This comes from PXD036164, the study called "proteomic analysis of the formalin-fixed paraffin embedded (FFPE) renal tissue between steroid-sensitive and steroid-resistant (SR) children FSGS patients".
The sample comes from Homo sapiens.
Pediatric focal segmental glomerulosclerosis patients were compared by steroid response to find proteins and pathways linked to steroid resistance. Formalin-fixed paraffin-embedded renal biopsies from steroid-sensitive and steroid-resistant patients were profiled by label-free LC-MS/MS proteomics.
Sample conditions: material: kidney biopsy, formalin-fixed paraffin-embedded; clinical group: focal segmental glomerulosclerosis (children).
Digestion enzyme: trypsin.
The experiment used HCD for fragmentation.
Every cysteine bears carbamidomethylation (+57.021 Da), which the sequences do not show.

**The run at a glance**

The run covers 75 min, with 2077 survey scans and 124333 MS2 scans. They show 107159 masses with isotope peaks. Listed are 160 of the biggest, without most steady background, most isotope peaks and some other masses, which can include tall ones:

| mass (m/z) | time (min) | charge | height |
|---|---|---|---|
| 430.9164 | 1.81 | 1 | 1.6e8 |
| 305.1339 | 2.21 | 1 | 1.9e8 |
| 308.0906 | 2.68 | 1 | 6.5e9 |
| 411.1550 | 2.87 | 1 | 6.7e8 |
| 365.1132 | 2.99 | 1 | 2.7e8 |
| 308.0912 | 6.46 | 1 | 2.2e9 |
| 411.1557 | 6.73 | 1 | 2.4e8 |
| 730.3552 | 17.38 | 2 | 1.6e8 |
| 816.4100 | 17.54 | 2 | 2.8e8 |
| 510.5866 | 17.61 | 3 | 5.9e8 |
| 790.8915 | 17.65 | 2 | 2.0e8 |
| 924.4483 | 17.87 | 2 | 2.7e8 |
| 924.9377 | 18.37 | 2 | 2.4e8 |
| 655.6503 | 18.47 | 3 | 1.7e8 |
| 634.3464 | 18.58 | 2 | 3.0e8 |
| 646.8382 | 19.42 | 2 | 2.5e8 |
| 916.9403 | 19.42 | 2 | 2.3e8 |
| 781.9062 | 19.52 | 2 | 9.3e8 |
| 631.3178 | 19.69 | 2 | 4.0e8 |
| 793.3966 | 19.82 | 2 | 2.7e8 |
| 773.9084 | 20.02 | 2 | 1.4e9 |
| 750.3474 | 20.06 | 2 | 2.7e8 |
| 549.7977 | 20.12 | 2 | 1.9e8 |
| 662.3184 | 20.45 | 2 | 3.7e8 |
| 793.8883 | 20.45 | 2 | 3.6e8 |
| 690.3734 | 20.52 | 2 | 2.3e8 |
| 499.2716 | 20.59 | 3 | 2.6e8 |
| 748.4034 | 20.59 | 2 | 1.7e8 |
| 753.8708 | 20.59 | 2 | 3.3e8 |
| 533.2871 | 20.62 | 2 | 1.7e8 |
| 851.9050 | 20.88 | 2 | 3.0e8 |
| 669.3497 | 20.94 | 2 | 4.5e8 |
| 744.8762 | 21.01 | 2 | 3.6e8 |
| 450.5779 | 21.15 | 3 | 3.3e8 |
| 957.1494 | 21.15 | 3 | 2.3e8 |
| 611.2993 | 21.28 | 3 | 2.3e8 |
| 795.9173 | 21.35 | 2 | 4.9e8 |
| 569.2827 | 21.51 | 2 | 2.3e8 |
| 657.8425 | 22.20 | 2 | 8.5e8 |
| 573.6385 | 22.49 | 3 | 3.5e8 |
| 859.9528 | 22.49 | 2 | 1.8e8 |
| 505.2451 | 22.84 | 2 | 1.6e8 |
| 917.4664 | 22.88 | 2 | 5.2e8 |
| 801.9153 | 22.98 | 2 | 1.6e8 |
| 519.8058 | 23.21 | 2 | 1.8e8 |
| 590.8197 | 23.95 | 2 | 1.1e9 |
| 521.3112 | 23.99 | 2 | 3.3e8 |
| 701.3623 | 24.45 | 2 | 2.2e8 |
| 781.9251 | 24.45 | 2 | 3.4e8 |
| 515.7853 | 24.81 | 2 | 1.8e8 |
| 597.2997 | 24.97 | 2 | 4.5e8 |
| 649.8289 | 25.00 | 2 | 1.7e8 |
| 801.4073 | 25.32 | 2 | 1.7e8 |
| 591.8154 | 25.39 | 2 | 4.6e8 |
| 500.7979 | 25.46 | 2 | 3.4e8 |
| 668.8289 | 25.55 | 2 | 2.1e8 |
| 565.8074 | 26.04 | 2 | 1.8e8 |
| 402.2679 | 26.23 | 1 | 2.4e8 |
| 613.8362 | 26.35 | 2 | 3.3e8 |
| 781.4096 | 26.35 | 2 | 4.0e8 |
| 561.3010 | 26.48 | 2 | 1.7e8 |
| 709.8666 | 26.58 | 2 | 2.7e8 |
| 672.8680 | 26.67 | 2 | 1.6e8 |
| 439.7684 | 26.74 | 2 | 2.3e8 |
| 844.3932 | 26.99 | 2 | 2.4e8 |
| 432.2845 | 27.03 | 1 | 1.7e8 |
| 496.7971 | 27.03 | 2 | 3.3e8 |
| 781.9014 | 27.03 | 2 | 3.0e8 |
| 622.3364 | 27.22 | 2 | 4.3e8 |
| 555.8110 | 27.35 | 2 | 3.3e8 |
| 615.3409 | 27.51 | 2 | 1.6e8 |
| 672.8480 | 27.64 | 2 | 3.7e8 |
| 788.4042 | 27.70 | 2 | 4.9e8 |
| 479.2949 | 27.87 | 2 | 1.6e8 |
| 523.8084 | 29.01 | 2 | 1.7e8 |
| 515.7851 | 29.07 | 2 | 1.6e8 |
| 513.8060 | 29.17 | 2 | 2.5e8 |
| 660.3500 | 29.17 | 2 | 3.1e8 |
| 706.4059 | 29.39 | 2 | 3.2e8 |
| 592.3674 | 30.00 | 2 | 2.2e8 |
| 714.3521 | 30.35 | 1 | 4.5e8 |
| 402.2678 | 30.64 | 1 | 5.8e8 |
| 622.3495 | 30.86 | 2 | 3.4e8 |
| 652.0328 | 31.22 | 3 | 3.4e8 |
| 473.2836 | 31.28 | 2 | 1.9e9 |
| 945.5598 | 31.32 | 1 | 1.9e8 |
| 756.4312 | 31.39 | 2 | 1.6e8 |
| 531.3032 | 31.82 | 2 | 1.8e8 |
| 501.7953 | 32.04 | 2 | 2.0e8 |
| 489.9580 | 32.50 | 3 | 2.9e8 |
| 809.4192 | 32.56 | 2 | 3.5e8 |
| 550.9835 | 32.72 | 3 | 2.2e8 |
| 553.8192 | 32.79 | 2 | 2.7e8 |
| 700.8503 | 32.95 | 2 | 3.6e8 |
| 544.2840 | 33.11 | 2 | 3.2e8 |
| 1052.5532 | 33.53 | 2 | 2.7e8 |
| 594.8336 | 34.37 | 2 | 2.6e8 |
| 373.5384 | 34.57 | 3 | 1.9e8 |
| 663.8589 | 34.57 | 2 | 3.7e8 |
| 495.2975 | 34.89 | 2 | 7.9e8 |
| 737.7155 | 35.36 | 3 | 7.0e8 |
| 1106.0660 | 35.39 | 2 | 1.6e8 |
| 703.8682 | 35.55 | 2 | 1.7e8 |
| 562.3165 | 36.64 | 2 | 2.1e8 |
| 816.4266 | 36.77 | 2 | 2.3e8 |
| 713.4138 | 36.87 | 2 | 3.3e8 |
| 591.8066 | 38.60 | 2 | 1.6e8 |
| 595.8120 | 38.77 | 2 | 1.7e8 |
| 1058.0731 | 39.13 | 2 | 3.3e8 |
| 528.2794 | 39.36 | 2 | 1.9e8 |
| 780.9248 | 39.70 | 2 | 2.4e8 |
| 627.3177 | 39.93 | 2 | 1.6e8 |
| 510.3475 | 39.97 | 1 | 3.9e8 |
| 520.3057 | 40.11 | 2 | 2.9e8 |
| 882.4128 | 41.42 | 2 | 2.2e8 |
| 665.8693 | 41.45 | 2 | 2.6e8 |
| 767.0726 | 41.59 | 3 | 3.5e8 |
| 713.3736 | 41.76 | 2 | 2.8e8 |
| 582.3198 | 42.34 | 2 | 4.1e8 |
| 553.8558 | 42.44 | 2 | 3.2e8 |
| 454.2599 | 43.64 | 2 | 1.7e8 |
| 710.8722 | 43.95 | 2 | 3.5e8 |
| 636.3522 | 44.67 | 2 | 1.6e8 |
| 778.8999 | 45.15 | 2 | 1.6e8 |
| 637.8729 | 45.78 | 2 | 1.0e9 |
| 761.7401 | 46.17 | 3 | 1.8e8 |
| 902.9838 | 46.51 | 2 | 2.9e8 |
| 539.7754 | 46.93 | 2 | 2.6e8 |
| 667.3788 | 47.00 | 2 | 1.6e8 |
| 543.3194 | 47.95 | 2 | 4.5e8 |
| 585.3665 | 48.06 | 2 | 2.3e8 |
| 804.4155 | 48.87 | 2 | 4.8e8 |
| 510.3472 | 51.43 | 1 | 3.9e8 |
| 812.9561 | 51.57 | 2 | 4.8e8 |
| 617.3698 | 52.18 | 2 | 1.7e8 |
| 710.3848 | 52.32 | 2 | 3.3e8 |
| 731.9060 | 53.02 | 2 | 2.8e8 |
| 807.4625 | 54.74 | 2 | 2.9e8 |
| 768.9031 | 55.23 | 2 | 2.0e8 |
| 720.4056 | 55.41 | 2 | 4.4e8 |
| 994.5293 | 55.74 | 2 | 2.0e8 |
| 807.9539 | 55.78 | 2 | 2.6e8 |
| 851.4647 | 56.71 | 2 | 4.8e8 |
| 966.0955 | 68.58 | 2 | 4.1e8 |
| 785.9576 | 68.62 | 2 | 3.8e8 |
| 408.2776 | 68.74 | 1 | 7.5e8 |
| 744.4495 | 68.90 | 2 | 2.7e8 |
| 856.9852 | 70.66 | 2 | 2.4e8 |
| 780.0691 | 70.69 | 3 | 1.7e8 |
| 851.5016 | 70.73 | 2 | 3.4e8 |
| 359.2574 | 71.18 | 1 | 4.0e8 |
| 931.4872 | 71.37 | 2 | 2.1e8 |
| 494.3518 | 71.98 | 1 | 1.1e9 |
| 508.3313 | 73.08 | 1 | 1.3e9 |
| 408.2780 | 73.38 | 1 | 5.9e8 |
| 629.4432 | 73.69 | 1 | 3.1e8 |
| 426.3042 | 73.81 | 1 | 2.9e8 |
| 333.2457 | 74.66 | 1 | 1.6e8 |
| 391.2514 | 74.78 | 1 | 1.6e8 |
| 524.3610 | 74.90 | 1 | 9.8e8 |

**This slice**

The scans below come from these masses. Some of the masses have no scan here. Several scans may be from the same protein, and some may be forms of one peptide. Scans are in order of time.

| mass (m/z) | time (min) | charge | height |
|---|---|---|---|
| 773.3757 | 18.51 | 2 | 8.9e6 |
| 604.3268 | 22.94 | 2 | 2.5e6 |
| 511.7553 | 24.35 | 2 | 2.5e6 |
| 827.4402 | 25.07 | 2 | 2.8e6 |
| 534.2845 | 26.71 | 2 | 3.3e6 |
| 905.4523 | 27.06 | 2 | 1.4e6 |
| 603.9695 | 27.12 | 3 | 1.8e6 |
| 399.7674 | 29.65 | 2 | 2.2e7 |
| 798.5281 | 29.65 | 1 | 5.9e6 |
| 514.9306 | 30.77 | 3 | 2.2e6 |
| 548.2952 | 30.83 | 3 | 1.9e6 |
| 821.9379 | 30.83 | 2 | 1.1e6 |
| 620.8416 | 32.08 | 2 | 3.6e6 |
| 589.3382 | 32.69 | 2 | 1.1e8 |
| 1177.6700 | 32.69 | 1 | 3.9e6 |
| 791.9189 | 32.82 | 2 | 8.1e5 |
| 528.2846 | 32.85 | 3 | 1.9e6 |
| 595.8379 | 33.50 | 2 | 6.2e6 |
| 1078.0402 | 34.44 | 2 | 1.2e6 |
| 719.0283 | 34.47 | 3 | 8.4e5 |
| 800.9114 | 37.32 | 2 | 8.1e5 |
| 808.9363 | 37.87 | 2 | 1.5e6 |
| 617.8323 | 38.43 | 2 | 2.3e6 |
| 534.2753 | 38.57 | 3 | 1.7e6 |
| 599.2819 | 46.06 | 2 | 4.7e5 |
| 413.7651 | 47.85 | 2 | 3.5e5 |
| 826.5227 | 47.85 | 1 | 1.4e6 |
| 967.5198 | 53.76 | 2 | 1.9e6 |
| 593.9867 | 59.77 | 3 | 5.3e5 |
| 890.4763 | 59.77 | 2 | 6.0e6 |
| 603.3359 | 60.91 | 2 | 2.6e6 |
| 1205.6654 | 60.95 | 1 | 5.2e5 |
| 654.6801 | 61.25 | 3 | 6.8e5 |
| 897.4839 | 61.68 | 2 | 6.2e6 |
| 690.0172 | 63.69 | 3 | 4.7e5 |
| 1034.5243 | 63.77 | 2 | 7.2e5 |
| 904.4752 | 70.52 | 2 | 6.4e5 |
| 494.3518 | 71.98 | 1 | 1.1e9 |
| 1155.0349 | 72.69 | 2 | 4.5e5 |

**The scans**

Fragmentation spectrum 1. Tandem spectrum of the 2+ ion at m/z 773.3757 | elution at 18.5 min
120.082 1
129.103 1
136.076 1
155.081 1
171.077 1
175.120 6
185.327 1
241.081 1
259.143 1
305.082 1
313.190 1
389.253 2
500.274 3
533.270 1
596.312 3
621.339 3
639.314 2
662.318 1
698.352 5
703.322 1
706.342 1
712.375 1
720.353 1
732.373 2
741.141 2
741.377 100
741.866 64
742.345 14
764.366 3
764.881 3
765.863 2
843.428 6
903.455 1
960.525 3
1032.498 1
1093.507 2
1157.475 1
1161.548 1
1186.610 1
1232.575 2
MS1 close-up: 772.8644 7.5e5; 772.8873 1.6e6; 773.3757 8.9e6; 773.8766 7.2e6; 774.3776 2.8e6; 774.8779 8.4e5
Interpretation: (+27.99)-M(+15.99)ELERPGGNEITR [35%]; other [65%]
From: Fibrinogen alpha chain (FGA, P02671), if the peptide is right
Marked peaks:
  175.120 y1
  241.081 b2-CH4SO
  259.143 y2-NH3
  305.082 b2
  389.253 y3
  500.274 y9 2+
  621.339 y11 2+
  639.314 b5-CH4SO
  741.377 prec-CH4SO 2+
  764.366 prec-H2O 2+
  843.428 y8

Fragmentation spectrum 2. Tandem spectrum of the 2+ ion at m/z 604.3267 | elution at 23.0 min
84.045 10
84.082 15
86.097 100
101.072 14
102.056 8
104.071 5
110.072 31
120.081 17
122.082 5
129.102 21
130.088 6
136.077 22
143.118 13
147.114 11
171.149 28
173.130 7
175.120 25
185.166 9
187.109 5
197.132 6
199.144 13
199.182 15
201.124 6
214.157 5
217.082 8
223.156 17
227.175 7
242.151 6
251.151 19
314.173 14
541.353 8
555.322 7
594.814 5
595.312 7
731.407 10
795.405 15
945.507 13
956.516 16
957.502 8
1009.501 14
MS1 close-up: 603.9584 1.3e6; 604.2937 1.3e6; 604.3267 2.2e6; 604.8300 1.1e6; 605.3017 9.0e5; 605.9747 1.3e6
Interpretation: VVN(+0.98)VSSIM(+15.99)SVR [50%]; other [50%]
From: Carbonyl reductase [NADPH] 1 (CBR1, P16152), if the peptide is right
Marked peaks:
  86.097 imm L/I
  171.149 a2
  175.120 y1
  199.144 b2
  314.173 b3
  595.312 prec-H2O 2+
  731.407 y7-CH4SO
  795.405 y7
  945.507 y9-CH4SO
  1009.501 y9

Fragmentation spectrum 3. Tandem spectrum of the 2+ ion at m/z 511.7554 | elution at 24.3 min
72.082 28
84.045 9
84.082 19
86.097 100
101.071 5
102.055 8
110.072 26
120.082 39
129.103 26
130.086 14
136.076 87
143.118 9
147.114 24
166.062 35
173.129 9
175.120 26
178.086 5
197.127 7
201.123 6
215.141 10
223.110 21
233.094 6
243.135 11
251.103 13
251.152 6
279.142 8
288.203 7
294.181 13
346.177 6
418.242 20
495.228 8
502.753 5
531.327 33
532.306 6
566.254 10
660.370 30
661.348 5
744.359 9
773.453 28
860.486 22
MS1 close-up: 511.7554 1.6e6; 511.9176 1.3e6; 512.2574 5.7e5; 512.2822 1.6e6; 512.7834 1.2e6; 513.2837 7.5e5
Interpretation: (+27.99)-HLTDAYFK [90%]
From: Large ribosomal subunit protein eL6 (RPL6, Q02878)
Marked peaks:
  84.082 imm K-NH3
  86.097 imm L/I
  110.072 imm H
  120.082 imm F
  129.103 y1-H2O
  130.086 y1-NH3
  136.076 imm Y
  147.114 y1
  166.062 b1
  197.127 int LT-H2O
  215.141 int LT
  251.152 a2
  279.142 b2
  294.181 y2
  495.228 b4
  502.753 prec-H2O 2+
  566.254 b5
  744.359 y6

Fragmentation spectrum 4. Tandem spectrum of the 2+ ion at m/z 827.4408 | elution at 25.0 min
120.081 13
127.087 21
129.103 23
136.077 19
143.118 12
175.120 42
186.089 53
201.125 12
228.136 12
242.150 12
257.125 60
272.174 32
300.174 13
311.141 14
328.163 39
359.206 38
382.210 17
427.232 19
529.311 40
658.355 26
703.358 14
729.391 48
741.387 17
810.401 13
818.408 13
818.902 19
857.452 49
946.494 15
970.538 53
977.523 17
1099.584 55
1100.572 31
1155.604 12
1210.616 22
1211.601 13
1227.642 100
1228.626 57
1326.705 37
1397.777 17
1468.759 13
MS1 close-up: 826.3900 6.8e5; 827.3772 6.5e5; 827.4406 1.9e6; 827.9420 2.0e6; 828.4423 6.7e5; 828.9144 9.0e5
Interpretation: GQAAVQQ(+0.98)LQAEGLSPR [99%]
From: Carbonyl reductase [NADPH] 1 (CBR1, P16152) (or a close relative)
Marked peaks:
  175.120 y1
  186.089 b2
  201.125 int LS
  228.136 int VQ
  242.150 int LQ
  257.125 b3
  272.174 y2
  311.141 b4-NH3
  328.163 b4
  359.206 y3
  427.232 b5
  529.311 y5
  658.355 y6
  729.391 y7
  857.452 y8
  970.538 y9
  1099.584 y10
  1210.616 y11-NH3
  1227.642 y11
  1326.705 y12

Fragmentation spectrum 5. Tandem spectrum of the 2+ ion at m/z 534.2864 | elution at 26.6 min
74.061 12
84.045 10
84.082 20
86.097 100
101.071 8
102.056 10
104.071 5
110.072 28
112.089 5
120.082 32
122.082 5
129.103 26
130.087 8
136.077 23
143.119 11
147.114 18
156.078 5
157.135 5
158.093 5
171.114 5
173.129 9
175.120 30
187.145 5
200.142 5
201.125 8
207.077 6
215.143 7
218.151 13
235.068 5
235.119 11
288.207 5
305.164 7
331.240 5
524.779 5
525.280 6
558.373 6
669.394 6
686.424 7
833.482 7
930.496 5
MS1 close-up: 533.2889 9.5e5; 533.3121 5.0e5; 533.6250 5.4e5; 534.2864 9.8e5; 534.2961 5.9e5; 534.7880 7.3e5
Interpretation: M(+15.99)SFQNLLAK [99%]
From: AP-3 complex subunit delta-1 (AP3D1, O14617)
Marked peaks:
  84.045 imm Q-NH3
  84.082 imm K-NH3
  86.097 imm L/I
  101.071 imm Q
  120.082 imm F
  129.103 y1-H2O
  130.087 y1-NH3
  147.114 y1
  200.142 y2-H2O
  201.125 y2-NH3
  207.077 a2
  218.151 y2
  331.240 y3
  525.280 prec-H2O 2+
  558.373 y5
  669.394 y6-NH3
  686.424 y6
  833.482 y7

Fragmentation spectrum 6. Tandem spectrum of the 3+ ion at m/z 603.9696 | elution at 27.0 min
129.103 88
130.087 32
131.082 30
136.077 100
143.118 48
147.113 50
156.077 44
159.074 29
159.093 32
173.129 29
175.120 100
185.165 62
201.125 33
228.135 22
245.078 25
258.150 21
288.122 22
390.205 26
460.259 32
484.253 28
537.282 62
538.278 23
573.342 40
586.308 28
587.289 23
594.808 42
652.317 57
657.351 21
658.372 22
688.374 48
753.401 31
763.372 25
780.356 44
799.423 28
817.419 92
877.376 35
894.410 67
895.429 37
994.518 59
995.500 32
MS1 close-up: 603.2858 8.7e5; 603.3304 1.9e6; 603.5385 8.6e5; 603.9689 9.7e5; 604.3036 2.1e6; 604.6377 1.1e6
Interpretation: M(+15.99)K(+14.02)GLIDEVNQDFTNR [85%]; other [15%]
From: Fibrinogen alpha chain (FGA, P02671)
Marked peaks:
  175.120 y1
  390.205 y3
  460.259 b4
  537.282 y4
  573.342 b5
  652.317 y5
  688.374 b6
  780.356 y6
  817.419 b7
  877.376 y7-NH3
  894.410 y7

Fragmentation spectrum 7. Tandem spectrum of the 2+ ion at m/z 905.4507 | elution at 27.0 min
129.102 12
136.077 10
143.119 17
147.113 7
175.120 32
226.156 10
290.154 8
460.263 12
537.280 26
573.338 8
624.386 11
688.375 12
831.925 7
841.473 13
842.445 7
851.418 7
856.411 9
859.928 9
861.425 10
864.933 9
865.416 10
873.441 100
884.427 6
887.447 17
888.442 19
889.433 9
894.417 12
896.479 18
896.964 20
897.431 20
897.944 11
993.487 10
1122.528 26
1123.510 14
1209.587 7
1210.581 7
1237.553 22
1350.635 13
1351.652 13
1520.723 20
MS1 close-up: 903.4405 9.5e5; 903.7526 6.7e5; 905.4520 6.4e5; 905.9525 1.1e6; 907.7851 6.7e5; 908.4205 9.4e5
Same neutral mass as scan 6, in a different charge state and at about the same time. Shared peaks include that scan's b4, b5, b6, y1, y4 and y7.
Interpretation: M(+15.99)K(+14.02)GLIDEVNQDFTNR [90%]
From: Fibrinogen alpha chain (FGA, P02671)
Marked peaks:
  175.120 y1
  226.156 b2-CH4SO
  290.154 b2
  460.263 b4
  537.280 y4
  573.338 b5
  688.375 b6
  831.925 y14 2+
  894.417 y7
  993.487 y8
  1122.528 y9
  1237.553 y10
  1350.635 y11
  1520.723 y13

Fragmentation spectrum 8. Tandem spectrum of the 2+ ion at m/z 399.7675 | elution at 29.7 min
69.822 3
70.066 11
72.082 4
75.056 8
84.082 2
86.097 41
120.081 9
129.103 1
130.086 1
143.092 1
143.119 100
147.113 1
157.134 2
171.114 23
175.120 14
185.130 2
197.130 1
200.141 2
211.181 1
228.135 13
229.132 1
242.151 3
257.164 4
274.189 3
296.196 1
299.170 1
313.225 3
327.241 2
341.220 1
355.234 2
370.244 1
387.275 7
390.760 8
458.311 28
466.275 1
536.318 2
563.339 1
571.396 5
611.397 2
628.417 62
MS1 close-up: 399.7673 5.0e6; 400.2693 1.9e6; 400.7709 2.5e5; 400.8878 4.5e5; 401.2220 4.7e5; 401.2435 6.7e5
Interpretation: GIGLAIVR [99%]
From: Carbonyl reductase [NADPH] 1 (CBR1, P16152)
Marked peaks:
  72.082 imm V
  86.097 imm L/I
  143.119 a2
  157.134 int LA-CO
  171.114 b2
  175.120 y1
  185.130 int LA
  200.141 a3
  228.135 b3
  242.151 int GLA
  257.164 y2-NH3
  274.189 y2
  313.225 a4
  341.220 b4
  355.234 int IGLA
  370.244 y3-NH3
  387.275 y3
  390.760 prec-H2O 2+
  458.311 y4
  571.396 y5
  628.417 y6

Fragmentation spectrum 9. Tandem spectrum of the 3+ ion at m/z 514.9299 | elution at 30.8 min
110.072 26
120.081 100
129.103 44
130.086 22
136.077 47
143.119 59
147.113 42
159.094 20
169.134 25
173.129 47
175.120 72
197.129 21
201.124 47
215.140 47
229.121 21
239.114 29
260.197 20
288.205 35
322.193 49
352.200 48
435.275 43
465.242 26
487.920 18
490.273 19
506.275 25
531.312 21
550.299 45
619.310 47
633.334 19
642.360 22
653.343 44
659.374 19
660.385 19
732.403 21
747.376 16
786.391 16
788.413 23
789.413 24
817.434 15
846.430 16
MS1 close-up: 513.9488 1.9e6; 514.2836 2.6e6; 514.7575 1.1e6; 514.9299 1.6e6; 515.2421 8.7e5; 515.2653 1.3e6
Interpretation: AK(+14.02)FEELNM(+15.99)DLFR [80%]; AKFE(+14.02)ELNM(+15.99)DLFR [10%]; other [10%]
From: Endoplasmic reticulum chaperone BiP (HSPA5, P11021)
Marked peaks under the best match:
  120.081 imm F
  175.120 y1
  197.129 b2-NH3
  322.193 y2
  435.275 y3
  490.273 b4
  550.299 y4
  619.310 b5
  732.403 b6
  846.430 b7

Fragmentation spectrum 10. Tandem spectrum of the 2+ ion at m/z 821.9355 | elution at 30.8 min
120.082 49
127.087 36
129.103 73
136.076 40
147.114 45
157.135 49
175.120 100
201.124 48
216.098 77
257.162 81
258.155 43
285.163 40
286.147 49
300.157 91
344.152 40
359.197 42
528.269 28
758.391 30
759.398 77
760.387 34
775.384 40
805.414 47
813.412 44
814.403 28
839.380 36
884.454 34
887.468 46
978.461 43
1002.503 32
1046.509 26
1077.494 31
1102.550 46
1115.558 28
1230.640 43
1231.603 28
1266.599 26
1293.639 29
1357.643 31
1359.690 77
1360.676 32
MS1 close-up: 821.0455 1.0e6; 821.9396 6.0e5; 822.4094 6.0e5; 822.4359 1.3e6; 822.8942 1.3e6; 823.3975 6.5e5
Interpretation: ALDIDLDKPLADSEK [99%]
From: AP-3 complex subunit delta-1 (AP3D1, O14617)
Marked peaks:
  129.103 y1-H2O
  147.114 y1
  157.135 a2
  300.157 b3
  528.269 b5
  759.398 y7
  813.412 prec-NH3 2+
  887.468 y8
  1002.503 y9
  1230.640 y11

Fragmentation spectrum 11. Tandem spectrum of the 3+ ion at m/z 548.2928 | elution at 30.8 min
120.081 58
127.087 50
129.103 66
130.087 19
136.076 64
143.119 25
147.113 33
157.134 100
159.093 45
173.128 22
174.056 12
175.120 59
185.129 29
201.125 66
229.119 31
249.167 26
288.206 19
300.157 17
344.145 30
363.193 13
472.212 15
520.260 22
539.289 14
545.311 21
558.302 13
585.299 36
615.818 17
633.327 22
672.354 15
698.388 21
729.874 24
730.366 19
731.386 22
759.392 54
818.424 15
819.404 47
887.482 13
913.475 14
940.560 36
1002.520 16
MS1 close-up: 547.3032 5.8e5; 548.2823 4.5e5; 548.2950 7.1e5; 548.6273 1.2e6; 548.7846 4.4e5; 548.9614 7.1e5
The same neutral mass as scan 10, in a different charge state and at about the same time. The peaks in common include that scan's b3, y1, y7, y8 and y9.
Interpretation: ALDIDLDKPLADSEK [99%]
From: AP-3 complex subunit delta-1 (AP3D1, O14617)
Marked peaks:
  129.103 y1-H2O
  130.087 y1-NH3
  147.113 y1
  157.134 a2
  185.129 b2
  300.157 b3
  344.145 int DID
  363.193 y3
  558.302 y10 2+
  615.818 y11 2+
  672.354 y12 2+
  729.874 y13 2+
  759.392 y7
  887.482 y8
  1002.520 y9

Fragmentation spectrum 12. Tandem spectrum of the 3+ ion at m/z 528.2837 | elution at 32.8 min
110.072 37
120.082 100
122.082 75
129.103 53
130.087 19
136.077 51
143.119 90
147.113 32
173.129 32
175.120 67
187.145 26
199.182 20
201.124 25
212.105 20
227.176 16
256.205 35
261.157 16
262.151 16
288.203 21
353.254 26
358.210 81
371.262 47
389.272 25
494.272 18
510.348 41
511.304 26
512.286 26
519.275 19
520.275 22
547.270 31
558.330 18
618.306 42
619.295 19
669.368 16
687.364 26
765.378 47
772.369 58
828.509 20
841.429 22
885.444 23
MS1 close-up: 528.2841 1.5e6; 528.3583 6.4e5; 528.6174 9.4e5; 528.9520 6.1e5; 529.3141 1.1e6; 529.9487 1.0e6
Interpretation: EANIHAFIESLPNK [90%]
From: ATP-dependent translocase ABCB1 (ABCB1, P08183)
Marked peaks:
  110.072 imm H
  120.082 imm F
  129.103 y1-H2O
  130.087 y1-NH3
  147.113 y1
  261.157 y2
  358.210 y3
  547.270 b5-H2O
  558.330 y5
  618.306 b6-H2O
  687.364 y6
  765.378 b7-H2O

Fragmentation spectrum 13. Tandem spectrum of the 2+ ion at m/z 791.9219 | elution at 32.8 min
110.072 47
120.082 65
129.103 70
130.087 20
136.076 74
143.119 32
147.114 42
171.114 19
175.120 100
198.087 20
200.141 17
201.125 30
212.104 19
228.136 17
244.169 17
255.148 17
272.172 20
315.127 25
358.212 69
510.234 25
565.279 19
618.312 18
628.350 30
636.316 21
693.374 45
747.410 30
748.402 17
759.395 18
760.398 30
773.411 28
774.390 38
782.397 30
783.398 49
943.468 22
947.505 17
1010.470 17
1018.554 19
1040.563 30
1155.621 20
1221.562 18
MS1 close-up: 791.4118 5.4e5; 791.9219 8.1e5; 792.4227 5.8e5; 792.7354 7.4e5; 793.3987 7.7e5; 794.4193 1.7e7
Interpretation: EANIHAFIESLPNK [90%]
From: ATP-dependent translocase ABCB1 (ABCB1, P08183)
Marked peaks:
  110.072 imm H
  120.082 imm F
  129.103 y1-H2O
  130.087 y1-NH3
  147.114 y1
  315.127 b3
  358.212 y3
  565.279 b5
  618.312 b6-H2O
  636.316 b6
  783.398 prec-NH3 2+
  947.505 y8
  1018.554 y9
  1155.621 y10

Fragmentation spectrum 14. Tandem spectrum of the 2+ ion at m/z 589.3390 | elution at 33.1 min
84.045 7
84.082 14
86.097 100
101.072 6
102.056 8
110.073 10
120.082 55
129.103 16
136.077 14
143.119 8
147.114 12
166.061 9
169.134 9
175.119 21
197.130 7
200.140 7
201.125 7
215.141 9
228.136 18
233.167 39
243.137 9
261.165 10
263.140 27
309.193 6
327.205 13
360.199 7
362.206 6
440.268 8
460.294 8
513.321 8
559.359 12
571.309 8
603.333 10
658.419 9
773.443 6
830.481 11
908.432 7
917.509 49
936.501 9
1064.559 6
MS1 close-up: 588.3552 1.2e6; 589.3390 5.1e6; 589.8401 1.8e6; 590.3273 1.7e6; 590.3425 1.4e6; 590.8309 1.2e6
Interpretation: LFSGDVVLTAR [99%]
From: Carbonyl reductase [NADPH] 1 (CBR1, P16152)
Marked peaks:
  86.097 imm L/I
  120.082 imm F
  175.119 y1
  197.130 int LT-H2O
  215.141 int LT
  233.167 a2
  460.294 y4
  559.359 y5
  658.419 y6
  773.443 y7
  830.481 y8
  917.509 y9
  1064.559 y10

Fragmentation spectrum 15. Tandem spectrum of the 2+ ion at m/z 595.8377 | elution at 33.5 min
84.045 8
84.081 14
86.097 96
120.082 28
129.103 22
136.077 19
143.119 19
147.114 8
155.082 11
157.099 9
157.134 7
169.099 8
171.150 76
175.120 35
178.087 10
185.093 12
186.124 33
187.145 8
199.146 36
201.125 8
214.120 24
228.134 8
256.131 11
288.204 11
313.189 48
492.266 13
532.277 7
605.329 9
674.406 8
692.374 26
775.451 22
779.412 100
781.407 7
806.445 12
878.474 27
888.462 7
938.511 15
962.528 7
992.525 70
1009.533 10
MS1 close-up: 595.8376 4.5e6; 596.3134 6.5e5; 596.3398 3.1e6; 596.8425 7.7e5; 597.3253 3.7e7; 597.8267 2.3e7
Interpretation: VVNVSSIMSVR [99%]
From: Carbonyl reductase [NADPH] 1 (CBR1, P16152)
Marked peaks:
  86.097 imm L/I
  171.150 a2
  175.120 y1
  186.124 int VN-CO
  199.146 b2
  201.125 int SI
  214.120 int VN
  313.189 b3
  492.266 y4
  692.374 y6
  779.412 y7
  878.474 y8
  992.525 y9

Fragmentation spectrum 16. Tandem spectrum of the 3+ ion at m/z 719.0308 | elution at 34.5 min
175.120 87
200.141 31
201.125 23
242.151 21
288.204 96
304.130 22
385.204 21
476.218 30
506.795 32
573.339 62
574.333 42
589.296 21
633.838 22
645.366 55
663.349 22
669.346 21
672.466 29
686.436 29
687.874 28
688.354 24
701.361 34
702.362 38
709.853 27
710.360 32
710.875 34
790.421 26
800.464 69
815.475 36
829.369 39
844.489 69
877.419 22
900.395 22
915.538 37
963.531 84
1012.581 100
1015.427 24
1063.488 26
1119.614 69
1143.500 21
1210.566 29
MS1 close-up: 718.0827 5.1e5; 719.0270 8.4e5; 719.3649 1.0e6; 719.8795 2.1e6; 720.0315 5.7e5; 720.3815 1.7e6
Interpretation: LPTDASEDADQPAGDSAILLR [90%]
From: Coiled-coil domain-containing protein 22 (CCDC22, O60826)
Marked peaks:
  175.120 y1
  288.204 y2
  506.795 y10 2+
  829.369 b8
  844.489 y8
  900.395 b9
  915.538 y9
  1012.581 y10
  1015.427 b10
  1143.500 b11

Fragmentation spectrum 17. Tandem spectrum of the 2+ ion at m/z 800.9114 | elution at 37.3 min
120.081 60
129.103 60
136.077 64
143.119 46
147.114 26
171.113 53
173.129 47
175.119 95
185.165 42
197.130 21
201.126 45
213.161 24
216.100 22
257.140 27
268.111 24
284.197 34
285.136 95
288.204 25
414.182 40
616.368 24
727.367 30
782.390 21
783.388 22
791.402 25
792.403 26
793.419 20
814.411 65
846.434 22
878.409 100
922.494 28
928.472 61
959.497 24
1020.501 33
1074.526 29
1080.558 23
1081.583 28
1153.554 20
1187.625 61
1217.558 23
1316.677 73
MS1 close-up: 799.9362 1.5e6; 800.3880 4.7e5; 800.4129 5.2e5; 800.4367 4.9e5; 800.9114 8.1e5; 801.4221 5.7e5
Interpretation: FHQ(+0.98)LDIDDLQSIR [99%]
From: Carbonyl reductase [NADPH] 1 (CBR1, P16152) (or a close relative)
Marked peaks:
  120.081 imm F
  175.119 y1
  257.140 a2
  285.136 b2
  288.204 y2
  414.182 b3
  616.368 y5
  727.367 y12 2+
  792.403 prec-NH3 2+
  846.434 y7
  959.497 y8
  1074.526 y9
  1187.625 y10
  1316.677 y11

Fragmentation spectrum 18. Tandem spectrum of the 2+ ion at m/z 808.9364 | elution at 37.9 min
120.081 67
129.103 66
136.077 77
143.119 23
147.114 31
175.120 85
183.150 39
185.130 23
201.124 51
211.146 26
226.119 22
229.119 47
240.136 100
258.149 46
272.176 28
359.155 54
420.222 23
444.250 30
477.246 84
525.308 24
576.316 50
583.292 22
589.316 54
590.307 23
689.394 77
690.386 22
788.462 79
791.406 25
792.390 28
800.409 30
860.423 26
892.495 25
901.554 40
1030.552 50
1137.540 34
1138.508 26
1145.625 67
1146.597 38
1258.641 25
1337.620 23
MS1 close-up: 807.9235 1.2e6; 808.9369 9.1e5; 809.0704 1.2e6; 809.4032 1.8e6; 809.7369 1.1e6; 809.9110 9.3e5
Interpretation: K(+27.99)SDIDEIVLVGGSTR [60%]; KS(+27.99)DIDEIVLVGGSTR [15%]; (+27.99)-KSDIDEIVLVGGSTR [15%]
From: Endoplasmic reticulum chaperone BiP (HSPA5, P11021)
Marked peaks under the best match:
  129.103 a1
  175.120 y1
  201.124 int DI-CO
  226.119 b2-H2O
  229.119 int DI
  359.155 b3
  420.222 y4
  477.246 y5
  576.316 y6
  689.394 y7
  788.462 y8
  800.409 prec-NH3 2+
  901.554 y9
  1145.625 y11

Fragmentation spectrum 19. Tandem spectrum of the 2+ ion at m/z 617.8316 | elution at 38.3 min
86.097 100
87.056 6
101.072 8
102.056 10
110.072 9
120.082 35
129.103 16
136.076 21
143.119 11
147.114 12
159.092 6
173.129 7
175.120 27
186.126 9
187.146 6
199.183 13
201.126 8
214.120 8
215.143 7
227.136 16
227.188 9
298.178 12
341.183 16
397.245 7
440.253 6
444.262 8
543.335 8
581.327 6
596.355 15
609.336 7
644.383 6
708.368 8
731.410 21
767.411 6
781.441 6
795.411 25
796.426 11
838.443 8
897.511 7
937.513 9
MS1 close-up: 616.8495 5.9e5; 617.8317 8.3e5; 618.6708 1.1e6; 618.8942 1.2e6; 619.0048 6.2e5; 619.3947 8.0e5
Interpretation: (+27.99)-VVNVSSIM(+15.99)SVR [85%]; other [15%]
From: Carbonyl reductase [NADPH] 1 (CBR1, P16152)
Marked peaks:
  86.097 imm L/I
  87.056 imm N
  175.120 y1
  227.136 b2
  341.183 b3
  440.253 b4
  708.368 y6
  731.410 y7-CH4SO
  795.411 y7

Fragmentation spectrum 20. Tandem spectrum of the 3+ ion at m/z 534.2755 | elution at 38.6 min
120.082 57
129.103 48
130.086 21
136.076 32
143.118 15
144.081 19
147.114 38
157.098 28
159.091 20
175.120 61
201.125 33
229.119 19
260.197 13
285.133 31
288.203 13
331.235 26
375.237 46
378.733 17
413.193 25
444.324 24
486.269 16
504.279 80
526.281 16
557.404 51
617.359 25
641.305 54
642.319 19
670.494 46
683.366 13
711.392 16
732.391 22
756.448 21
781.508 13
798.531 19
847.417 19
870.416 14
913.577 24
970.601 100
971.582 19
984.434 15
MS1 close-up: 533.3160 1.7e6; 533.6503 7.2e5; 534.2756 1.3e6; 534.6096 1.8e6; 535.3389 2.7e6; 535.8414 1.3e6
The same neutral mass as scan 17, at another charge. A modification may sit on another residue here, which would move the fragments between the two sites. The peaks in common include that scan's b2, y1 and y2.
Interpretation: FHQLDIDDLQ(+0.98)SIR [99%]
From: Carbonyl reductase [NADPH] 1 (CBR1, P16152) (or a close relative)
Marked peaks:
  120.082 imm F
  175.120 y1
  201.125 int SI
  229.119 int LD
  285.133 b2
  288.203 y2
  375.237 y3
  413.193 b3
  486.269 y4-H2O
  504.279 y4
  526.281 b4
  617.359 y5
  641.305 b5
  732.391 y6
  847.417 y7
  984.434 b8

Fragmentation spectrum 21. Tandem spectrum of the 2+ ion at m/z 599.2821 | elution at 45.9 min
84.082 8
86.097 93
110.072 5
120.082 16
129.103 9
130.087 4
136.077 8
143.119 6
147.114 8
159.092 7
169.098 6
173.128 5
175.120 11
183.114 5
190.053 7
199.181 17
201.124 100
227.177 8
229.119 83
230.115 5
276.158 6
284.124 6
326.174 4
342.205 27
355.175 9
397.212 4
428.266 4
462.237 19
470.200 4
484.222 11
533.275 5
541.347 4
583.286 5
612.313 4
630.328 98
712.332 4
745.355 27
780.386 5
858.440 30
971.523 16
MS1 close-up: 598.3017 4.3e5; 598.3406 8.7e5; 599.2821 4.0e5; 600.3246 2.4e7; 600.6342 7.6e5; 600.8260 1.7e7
Interpretation: (+42.01)-M(+15.99)DIEAYLER [95%]
From: Arylamine N-acetyltransferase 1 (NAT1, P18440)
Marked peaks:
  86.097 imm L/I
  136.077 imm Y
  175.120 y1
  190.053 b1
  326.174 y5 2+
  780.386 y6

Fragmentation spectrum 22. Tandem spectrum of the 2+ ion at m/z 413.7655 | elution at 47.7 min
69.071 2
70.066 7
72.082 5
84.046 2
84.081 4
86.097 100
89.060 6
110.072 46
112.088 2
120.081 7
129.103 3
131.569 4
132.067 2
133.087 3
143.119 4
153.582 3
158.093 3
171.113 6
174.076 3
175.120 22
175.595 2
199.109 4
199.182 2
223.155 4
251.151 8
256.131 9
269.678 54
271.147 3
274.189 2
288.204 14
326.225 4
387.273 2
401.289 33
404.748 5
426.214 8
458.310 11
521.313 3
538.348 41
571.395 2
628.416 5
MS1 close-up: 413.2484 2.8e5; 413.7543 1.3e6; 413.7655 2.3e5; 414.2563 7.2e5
Compared with scan 8, this peptide measures about 28.00 Da heavier. The peaks in common include that scan's y1, y2, y3, y4, y5 and y6. Moved by the same mass: scan 8's b2 to 199.109, b3 to 256.131.
Interpretation: (+27.99)-GIGLAIVR [85%]; other [15%]
From: Carbonyl reductase [NADPH] 1 (CBR1, P16152)
Marked peaks:
  72.082 imm V
  86.097 imm L/I
  112.088 imm R-NH3
  158.093 y1-NH3
  171.113 a2
  175.120 y1
  199.109 b2
  256.131 b3
  274.189 y2
  387.273 y3
  458.310 y4
  571.395 y5
  628.416 y6

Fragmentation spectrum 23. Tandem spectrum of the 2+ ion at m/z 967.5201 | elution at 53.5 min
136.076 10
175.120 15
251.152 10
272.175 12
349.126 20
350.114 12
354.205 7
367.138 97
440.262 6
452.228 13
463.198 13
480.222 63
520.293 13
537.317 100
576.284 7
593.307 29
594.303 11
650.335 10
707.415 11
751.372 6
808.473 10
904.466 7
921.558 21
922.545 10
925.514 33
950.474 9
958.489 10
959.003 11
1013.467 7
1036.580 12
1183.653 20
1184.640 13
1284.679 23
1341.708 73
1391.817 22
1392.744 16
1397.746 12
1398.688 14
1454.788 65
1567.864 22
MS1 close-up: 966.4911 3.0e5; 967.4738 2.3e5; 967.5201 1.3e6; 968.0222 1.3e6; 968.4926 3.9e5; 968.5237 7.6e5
Interpretation: DNHLLGTFDLTGIPPAPR [99%]
From: Endoplasmic reticulum chaperone BiP (HSPA5, P11021)
Marked peaks:
  175.120 y1
  251.152 int HL
  272.175 y2
  349.126 b3-H2O
  350.114 b3-NH3
  367.138 b3
  440.262 y4
  452.228 a4
  463.198 b4-NH3
  480.222 b4
  520.293 y5-NH3
  537.317 y5
  576.284 b5-NH3
  593.307 b5
  650.335 b6
  707.415 y7
  751.372 b7
  808.473 y8
  921.558 y9
  958.489 prec-H2O 2+
  959.003 prec-NH3 2+
  1013.467 b9
  1036.580 y10
  1183.653 y11
  1284.679 y12
  1341.708 y13
  1454.788 y14
  1567.864 y15

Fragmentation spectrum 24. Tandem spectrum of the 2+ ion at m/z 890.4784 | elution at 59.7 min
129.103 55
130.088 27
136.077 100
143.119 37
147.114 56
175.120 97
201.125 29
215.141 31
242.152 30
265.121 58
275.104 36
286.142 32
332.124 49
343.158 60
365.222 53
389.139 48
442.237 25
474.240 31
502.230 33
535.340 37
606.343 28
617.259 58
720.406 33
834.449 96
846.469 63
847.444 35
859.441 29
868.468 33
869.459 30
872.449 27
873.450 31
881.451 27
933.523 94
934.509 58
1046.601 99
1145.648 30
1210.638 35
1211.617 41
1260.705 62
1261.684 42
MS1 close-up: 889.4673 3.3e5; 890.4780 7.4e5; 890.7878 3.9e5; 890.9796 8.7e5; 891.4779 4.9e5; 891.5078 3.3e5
Interpretation: EYGGLDVLVNNAGIAFK [99%]
From: Carbonyl reductase [NADPH] 1 (CBR1, P16152)
Marked peaks:
  129.103 y1-H2O
  130.088 y1-NH3
  136.077 imm Y
  147.114 y1
  242.152 int AGI
  265.121 a2
  275.104 b2-H2O
  286.142 int GLD
  332.124 b3-H2O
  365.222 y3
  389.139 b4-H2O
  502.230 b5-H2O
  617.259 b6-H2O
  720.406 y7
  834.449 y8
  881.451 prec-H2O 2+
  933.523 y9
  1046.601 y10
  1260.705 y12

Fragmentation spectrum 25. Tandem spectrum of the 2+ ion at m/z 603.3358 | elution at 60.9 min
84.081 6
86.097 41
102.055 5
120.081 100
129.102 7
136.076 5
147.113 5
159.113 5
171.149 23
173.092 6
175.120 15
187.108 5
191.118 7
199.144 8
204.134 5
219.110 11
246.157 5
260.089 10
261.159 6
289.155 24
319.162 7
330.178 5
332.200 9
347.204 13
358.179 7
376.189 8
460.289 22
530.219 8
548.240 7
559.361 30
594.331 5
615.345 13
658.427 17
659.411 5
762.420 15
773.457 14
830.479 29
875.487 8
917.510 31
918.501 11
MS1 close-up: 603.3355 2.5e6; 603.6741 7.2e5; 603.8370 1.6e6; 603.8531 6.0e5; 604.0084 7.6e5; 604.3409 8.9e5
Relative to scan 14, the neutral mass is about 27.99 Da heavier. The peaks in common include that scan's y1, y4, y5, y6, y7, y8 and y9.
Interpretation: (+27.99)-LFSGDVVLTAR [85%]; other [15%]
From: Carbonyl reductase [NADPH] 1 (CBR1, P16152)
Marked peaks:
  86.097 imm L/I
  120.081 imm F
  171.149 int VV-CO
  173.092 int TA
  175.120 y1
  199.144 int VV
  246.157 y2
  260.089 int SGD
  261.159 a2
  289.155 b2
  330.178 y3-NH3
  347.204 y3
  358.179 b3-H2O
  376.189 b3
  460.289 y4
  530.219 b5-H2O
  548.240 b5
  559.361 y5
  594.331 prec-H2O 2+
  658.427 y6
  773.457 y7
  830.479 y8
  917.510 y9

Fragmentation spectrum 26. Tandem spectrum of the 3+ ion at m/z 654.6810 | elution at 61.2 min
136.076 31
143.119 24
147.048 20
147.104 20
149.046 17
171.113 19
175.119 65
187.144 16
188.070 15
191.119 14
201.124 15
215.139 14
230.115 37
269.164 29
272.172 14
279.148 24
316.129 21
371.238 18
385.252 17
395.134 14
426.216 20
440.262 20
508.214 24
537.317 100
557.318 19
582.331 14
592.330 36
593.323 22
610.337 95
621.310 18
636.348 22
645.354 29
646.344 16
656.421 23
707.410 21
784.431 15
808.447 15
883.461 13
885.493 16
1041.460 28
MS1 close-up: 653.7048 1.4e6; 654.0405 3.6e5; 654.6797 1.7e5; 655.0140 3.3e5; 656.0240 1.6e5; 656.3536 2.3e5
Relative to scan 23, this peptide measures about 28.00 Da heavier. Recurring here: scan 23's y1, y2, y4, y5 and y7. Moved by the same mass: scan 23's b3 to 395.134, b4 to 508.214, b5 to 621.310, b9 to 1041.460.
Interpretation: (+27.99)-DNHLLGTFDLTGIPPAPR [80%]; other [20%]
From: Endoplasmic reticulum chaperone BiP (HSPA5, P11021), if the peptide is right
Marked peaks:
  175.119 y1
  269.164 y5 2+
  272.172 y2
  395.134 b3
  440.262 y4
  508.214 b4
  537.317 y5
  592.330 y11 2+
  621.310 b5
  707.410 y7
  784.431 y15 2+
  1041.460 b9

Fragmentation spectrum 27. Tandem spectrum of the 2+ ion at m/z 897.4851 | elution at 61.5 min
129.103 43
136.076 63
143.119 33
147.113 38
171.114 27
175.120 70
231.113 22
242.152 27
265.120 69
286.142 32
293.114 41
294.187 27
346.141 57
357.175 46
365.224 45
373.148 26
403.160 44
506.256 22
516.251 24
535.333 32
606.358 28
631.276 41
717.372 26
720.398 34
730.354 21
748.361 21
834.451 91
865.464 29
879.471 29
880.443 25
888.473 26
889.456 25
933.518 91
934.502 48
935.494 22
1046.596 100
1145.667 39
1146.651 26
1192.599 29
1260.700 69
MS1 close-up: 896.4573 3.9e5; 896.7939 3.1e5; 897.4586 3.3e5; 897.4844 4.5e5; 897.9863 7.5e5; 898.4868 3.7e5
Compared with scan 24, the neutral mass is about 14.01 Da heavier. Recurring here: that scan's y1, y3, y7, y8, y9, y10 and y12.
Interpretation: E(+14.02)YGGLDVLVNNAGIAFK [75%]; other [25%]
From: Carbonyl reductase [NADPH] 1 (CBR1, P16152), if the peptide is right
Marked peaks:
  129.103 y1-H2O
  136.076 imm Y
  143.119 int GL-CO
  147.113 y1
  171.114 int GL
  242.152 int AGI
  286.142 int GLD
  294.187 y2
  346.141 b3-H2O
  365.224 y3
  403.160 b4-H2O
  516.251 b5-H2O
  535.333 y5
  606.358 y6
  631.276 b6-H2O
  720.398 y7
  730.354 b7-H2O
  748.361 b7
  834.451 y8
  888.473 prec-H2O 2+
  933.518 y9
  1046.596 y10
  1145.667 y11
  1260.700 y12

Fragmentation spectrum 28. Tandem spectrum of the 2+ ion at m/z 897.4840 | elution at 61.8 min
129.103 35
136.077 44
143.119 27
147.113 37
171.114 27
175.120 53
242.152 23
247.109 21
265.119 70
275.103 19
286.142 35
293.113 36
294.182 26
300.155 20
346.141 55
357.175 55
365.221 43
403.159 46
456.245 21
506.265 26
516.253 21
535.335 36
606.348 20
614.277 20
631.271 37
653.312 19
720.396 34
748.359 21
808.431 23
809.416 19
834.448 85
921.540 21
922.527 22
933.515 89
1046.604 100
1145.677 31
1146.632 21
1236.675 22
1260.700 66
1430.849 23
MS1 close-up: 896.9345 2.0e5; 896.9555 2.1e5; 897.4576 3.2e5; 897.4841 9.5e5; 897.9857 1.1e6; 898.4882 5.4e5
Interpretation: E(+14.02)YGGLDVLVNNAGIAFK [35%]; other [65%]
From: Carbonyl reductase [NADPH] 1 (CBR1, P16152), if the peptide is right
Marked peaks:
  129.103 y1-H2O
  136.077 imm Y
  143.119 int GL-CO
  147.113 y1
  171.114 int GL
  242.152 int AGI
  286.142 int GLD
  294.182 y2
  346.141 b3-H2O
  365.221 y3
  403.159 b4-H2O
  516.253 b5-H2O
  631.271 b6-H2O
  720.396 y7
  748.359 b7
  834.448 y8
  933.515 y9
  1046.604 y10
  1145.677 y11
  1260.700 y12

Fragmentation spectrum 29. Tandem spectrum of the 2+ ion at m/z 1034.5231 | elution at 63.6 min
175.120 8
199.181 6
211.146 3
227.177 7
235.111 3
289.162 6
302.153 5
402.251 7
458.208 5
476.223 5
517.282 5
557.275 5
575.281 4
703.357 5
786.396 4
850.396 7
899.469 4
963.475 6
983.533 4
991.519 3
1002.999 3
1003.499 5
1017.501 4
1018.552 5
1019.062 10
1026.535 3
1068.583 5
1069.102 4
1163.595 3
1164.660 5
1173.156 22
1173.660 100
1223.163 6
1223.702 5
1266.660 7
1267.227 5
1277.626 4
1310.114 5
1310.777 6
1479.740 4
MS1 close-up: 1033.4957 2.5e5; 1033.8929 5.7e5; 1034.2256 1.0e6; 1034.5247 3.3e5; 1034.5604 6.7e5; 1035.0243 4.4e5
Interpretation: LLFSGASDNSIIM(+15.99)WDIGGR [99%]
From: WD repeat and FYVE domain-containing protein 1 (WDFY1, Q8IWB7)
Marked peaks:
  175.120 y1
  199.181 a2
  227.177 b2
  289.162 y3
  402.251 y4
  517.282 y5
  703.357 y6
  786.396 y7-CH4SO
  850.396 y7
  963.475 y8
  1163.595 y10
  1277.626 y11

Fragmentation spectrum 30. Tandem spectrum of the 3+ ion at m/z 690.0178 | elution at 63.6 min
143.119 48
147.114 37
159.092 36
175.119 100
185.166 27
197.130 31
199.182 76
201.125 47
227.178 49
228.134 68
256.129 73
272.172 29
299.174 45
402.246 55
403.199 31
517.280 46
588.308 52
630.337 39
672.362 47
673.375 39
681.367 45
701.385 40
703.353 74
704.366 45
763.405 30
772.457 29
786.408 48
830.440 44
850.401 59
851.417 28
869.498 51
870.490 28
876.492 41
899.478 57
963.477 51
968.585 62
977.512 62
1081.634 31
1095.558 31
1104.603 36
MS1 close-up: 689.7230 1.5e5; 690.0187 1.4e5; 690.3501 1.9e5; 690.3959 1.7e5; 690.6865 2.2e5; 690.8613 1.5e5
The same neutral mass as scan 29, at another charge and at about the same time. Shared peaks include scan 29's b2, y1, y4, y5, y6, y7 and y8.
Interpretation: LLFSGASDNSIIM(+15.99)WDIGGR [90%]
From: WD repeat and FYVE domain-containing protein 1 (WDFY1, Q8IWB7)
Marked peaks:
  159.092 imm W
  175.119 y1
  199.182 a2
  227.178 b2
  228.134 int IGG
  402.246 y4
  517.280 y5
  703.353 y6
  850.401 y7
  899.478 y8-CH4SO
  963.477 y8

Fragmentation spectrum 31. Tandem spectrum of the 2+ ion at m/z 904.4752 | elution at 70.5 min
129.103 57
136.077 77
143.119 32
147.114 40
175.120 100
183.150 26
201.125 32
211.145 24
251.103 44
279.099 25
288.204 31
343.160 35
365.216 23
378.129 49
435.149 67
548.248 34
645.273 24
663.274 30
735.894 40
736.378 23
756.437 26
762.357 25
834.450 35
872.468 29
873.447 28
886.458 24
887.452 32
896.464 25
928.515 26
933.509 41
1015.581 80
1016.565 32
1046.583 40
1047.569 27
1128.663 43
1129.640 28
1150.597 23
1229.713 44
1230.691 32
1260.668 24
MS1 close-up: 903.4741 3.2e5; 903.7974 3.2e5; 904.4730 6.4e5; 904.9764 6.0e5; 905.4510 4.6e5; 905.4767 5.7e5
Relative to scan 24, the neutral mass is about 27.99 Da heavier. Recurring here: that scan's y1, y3, y8, y9 and y10.
Interpretation: (+27.99)-EYGGLDVLVNNAGIAFK [90%]
From: Carbonyl reductase [NADPH] 1 (CBR1, P16152)
Marked peaks:
  129.103 y1-H2O
  136.077 imm Y
  147.114 y1
  343.160 int GGLD
  365.216 y3
  378.129 b3
  435.149 b4
  663.274 b6
  735.894 y15-NH3 2+
  834.450 y8
  933.509 y9
  1046.583 y10
  1128.663 y11-NH3

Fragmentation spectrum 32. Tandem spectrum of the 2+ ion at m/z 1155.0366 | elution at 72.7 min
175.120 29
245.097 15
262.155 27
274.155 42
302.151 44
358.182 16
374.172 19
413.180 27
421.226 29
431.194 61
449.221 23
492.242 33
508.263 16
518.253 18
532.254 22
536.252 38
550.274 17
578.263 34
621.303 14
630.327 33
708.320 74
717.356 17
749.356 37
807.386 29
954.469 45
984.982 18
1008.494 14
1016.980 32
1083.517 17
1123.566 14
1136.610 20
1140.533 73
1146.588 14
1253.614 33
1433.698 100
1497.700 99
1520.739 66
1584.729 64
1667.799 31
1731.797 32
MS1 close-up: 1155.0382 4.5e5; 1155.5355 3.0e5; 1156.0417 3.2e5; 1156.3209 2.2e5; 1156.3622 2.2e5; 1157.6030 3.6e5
Interpretation: (+27.99)-TFPGFFSPM(+15.99)LGEFVSETESR [70%]; (+27.99)-TFPGFFSP(+15.99)MLGEFVSETESR [20%]; other [10%]
From: Fibrinogen alpha chain (FGA, P02671)
Marked peaks under the best match:
  175.120 y1
  245.097 int PM(+15.99)
  262.155 y2
  302.151 int FPG
  358.182 int PM(+15.99)L
  374.172 b3
  413.180 b4-H2O
  431.194 b4
  449.221 int FPGF
  492.242 y4
  536.252 int PGFFS
  550.274 a5
  578.263 b5
  708.320 y6
  717.356 y13-CH4SO 2+
  749.356 y13 2+
  807.386 y7
  954.469 y8
  984.982 y18-CH4SO 2+
  1016.980 y18 2+
  1083.517 y9
  1140.533 y10
  1253.614 y11
  1433.698 y13-CH4SO
  1497.700 y13
  1520.739 y14-CH4SO
  1584.729 y14
  1667.799 y15-CH4SO
  1731.797 y15

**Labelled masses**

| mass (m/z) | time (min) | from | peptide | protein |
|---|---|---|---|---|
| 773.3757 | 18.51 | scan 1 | (+27.99)-M(+15.99)ELERPGGNEITR (only a guess) | FGA, if the peptide is right |
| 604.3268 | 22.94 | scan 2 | VVN(+0.98)VSSIM(+15.99)SVR (uncertain) | CBR1, if the peptide is right |
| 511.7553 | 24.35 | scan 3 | (+27.99)-HLTDAYFK | RPL6 |
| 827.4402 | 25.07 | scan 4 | GQAAVQQ(+0.98)LQAEGLSPR | CBR1 (or a close relative) |
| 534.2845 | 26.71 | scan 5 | M(+15.99)SFQNLLAK | AP3D1 |
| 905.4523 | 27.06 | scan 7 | M(+15.99)K(+14.02)GLIDEVNQDFTNR | FGA |
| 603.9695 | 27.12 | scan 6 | M(+15.99)K(+14.02)GLIDEVNQDFTNR | FGA |
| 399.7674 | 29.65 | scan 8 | GIGLAIVR | CBR1 |
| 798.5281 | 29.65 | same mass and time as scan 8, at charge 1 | GIGLAIVR | CBR1 |
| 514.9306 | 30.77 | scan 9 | AK(+14.02)FEELNM(+15.99)DLFR (site uncertain) | HSPA5 |
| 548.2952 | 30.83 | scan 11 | ALDIDLDKPLADSEK | AP3D1 |
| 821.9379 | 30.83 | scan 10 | ALDIDLDKPLADSEK | AP3D1 |
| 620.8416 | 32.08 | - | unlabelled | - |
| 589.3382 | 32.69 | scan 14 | LFSGDVVLTAR | CBR1 |
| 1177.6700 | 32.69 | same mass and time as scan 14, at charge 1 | LFSGDVVLTAR | CBR1 |
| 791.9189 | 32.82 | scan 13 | EANIHAFIESLPNK | ABCB1 |
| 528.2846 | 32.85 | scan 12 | EANIHAFIESLPNK | ABCB1 |
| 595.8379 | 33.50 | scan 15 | VVNVSSIMSVR | CBR1 |
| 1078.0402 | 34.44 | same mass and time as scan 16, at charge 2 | LPTDASEDADQPAGDSAILLR | CCDC22 |
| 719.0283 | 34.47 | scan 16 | LPTDASEDADQPAGDSAILLR | CCDC22 |
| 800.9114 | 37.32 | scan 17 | FHQ(+0.98)LDIDDLQSIR | CBR1 (or a close relative) |
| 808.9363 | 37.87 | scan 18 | K(+27.99)SDIDEIVLVGGSTR (site uncertain) | HSPA5 |
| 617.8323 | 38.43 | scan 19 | (+27.99)-VVNVSSIM(+15.99)SVR | CBR1 |
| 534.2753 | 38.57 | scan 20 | FHQLDIDDLQ(+0.98)SIR | CBR1 (or a close relative) |
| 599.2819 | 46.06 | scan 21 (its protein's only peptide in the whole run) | (+42.01)-M(+15.99)DIEAYLER | NAT1 (rests on one peptide) |
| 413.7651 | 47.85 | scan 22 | (+27.99)-GIGLAIVR | CBR1 |
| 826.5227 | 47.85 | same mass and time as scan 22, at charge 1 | (+27.99)-GIGLAIVR | CBR1 |
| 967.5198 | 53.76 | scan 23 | DNHLLGTFDLTGIPPAPR | HSPA5 |
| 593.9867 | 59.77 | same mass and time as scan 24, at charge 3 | EYGGLDVLVNNAGIAFK | CBR1 |
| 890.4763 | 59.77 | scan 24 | EYGGLDVLVNNAGIAFK | CBR1 |
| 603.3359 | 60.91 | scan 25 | (+27.99)-LFSGDVVLTAR | CBR1 |
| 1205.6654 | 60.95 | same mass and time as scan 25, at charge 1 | (+27.99)-LFSGDVVLTAR | CBR1 |
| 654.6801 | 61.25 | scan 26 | (+27.99)-DNHLLGTFDLTGIPPAPR (uncertain) | HSPA5, if the peptide is right |
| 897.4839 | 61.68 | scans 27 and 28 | E(+14.02)YGGLDVLVNNAGIAFK (uncertain) | CBR1, if the peptide is right |
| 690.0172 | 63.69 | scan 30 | LLFSGASDNSIIM(+15.99)WDIGGR | WDFY1 |
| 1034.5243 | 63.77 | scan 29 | LLFSGASDNSIIM(+15.99)WDIGGR | WDFY1 |
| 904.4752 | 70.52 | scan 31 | (+27.99)-EYGGLDVLVNNAGIAFK | CBR1 |
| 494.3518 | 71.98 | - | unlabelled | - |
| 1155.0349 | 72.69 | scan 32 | (+27.99)-TFPGFFSPM(+15.99)LGEFVSETESR (site uncertain) | FGA |

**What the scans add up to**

- Scans 4, 8, 14, 15, 17, 19, 20, 22, 24, 25 and 31: 6 peptides of Carbonyl reductase [NADPH] 1 (CBR1, P16152). These scans cover residues 16-23, 28-38, 43-71, 80-96 and 135-145 of its 277 residues. 2 of the peptides could also come from a close relative. Scans 2, 27 and 28 may belong here too.
- Scans 5, 10 and 11: 2 peptides of AP-3 complex subunit delta-1 (AP3D1, O14617). These scans cover residues 801-815 and 1079-1087 of its 1153 residues.
- Scans 6, 7 and 32: 2 peptides of Fibrinogen alpha chain (FGA, P02671). These scans cover residues 70-84 and 528-547 of its 866 residues. Scan 1 may belong here too.
- Scans 9, 18 and 23: 3 peptides of Endoplasmic reticulum chaperone BiP (HSPA5, P11021). These scans cover residues 325-336, 353-367 and 475-492 of its 654 residues. Scan 26 may belong here too.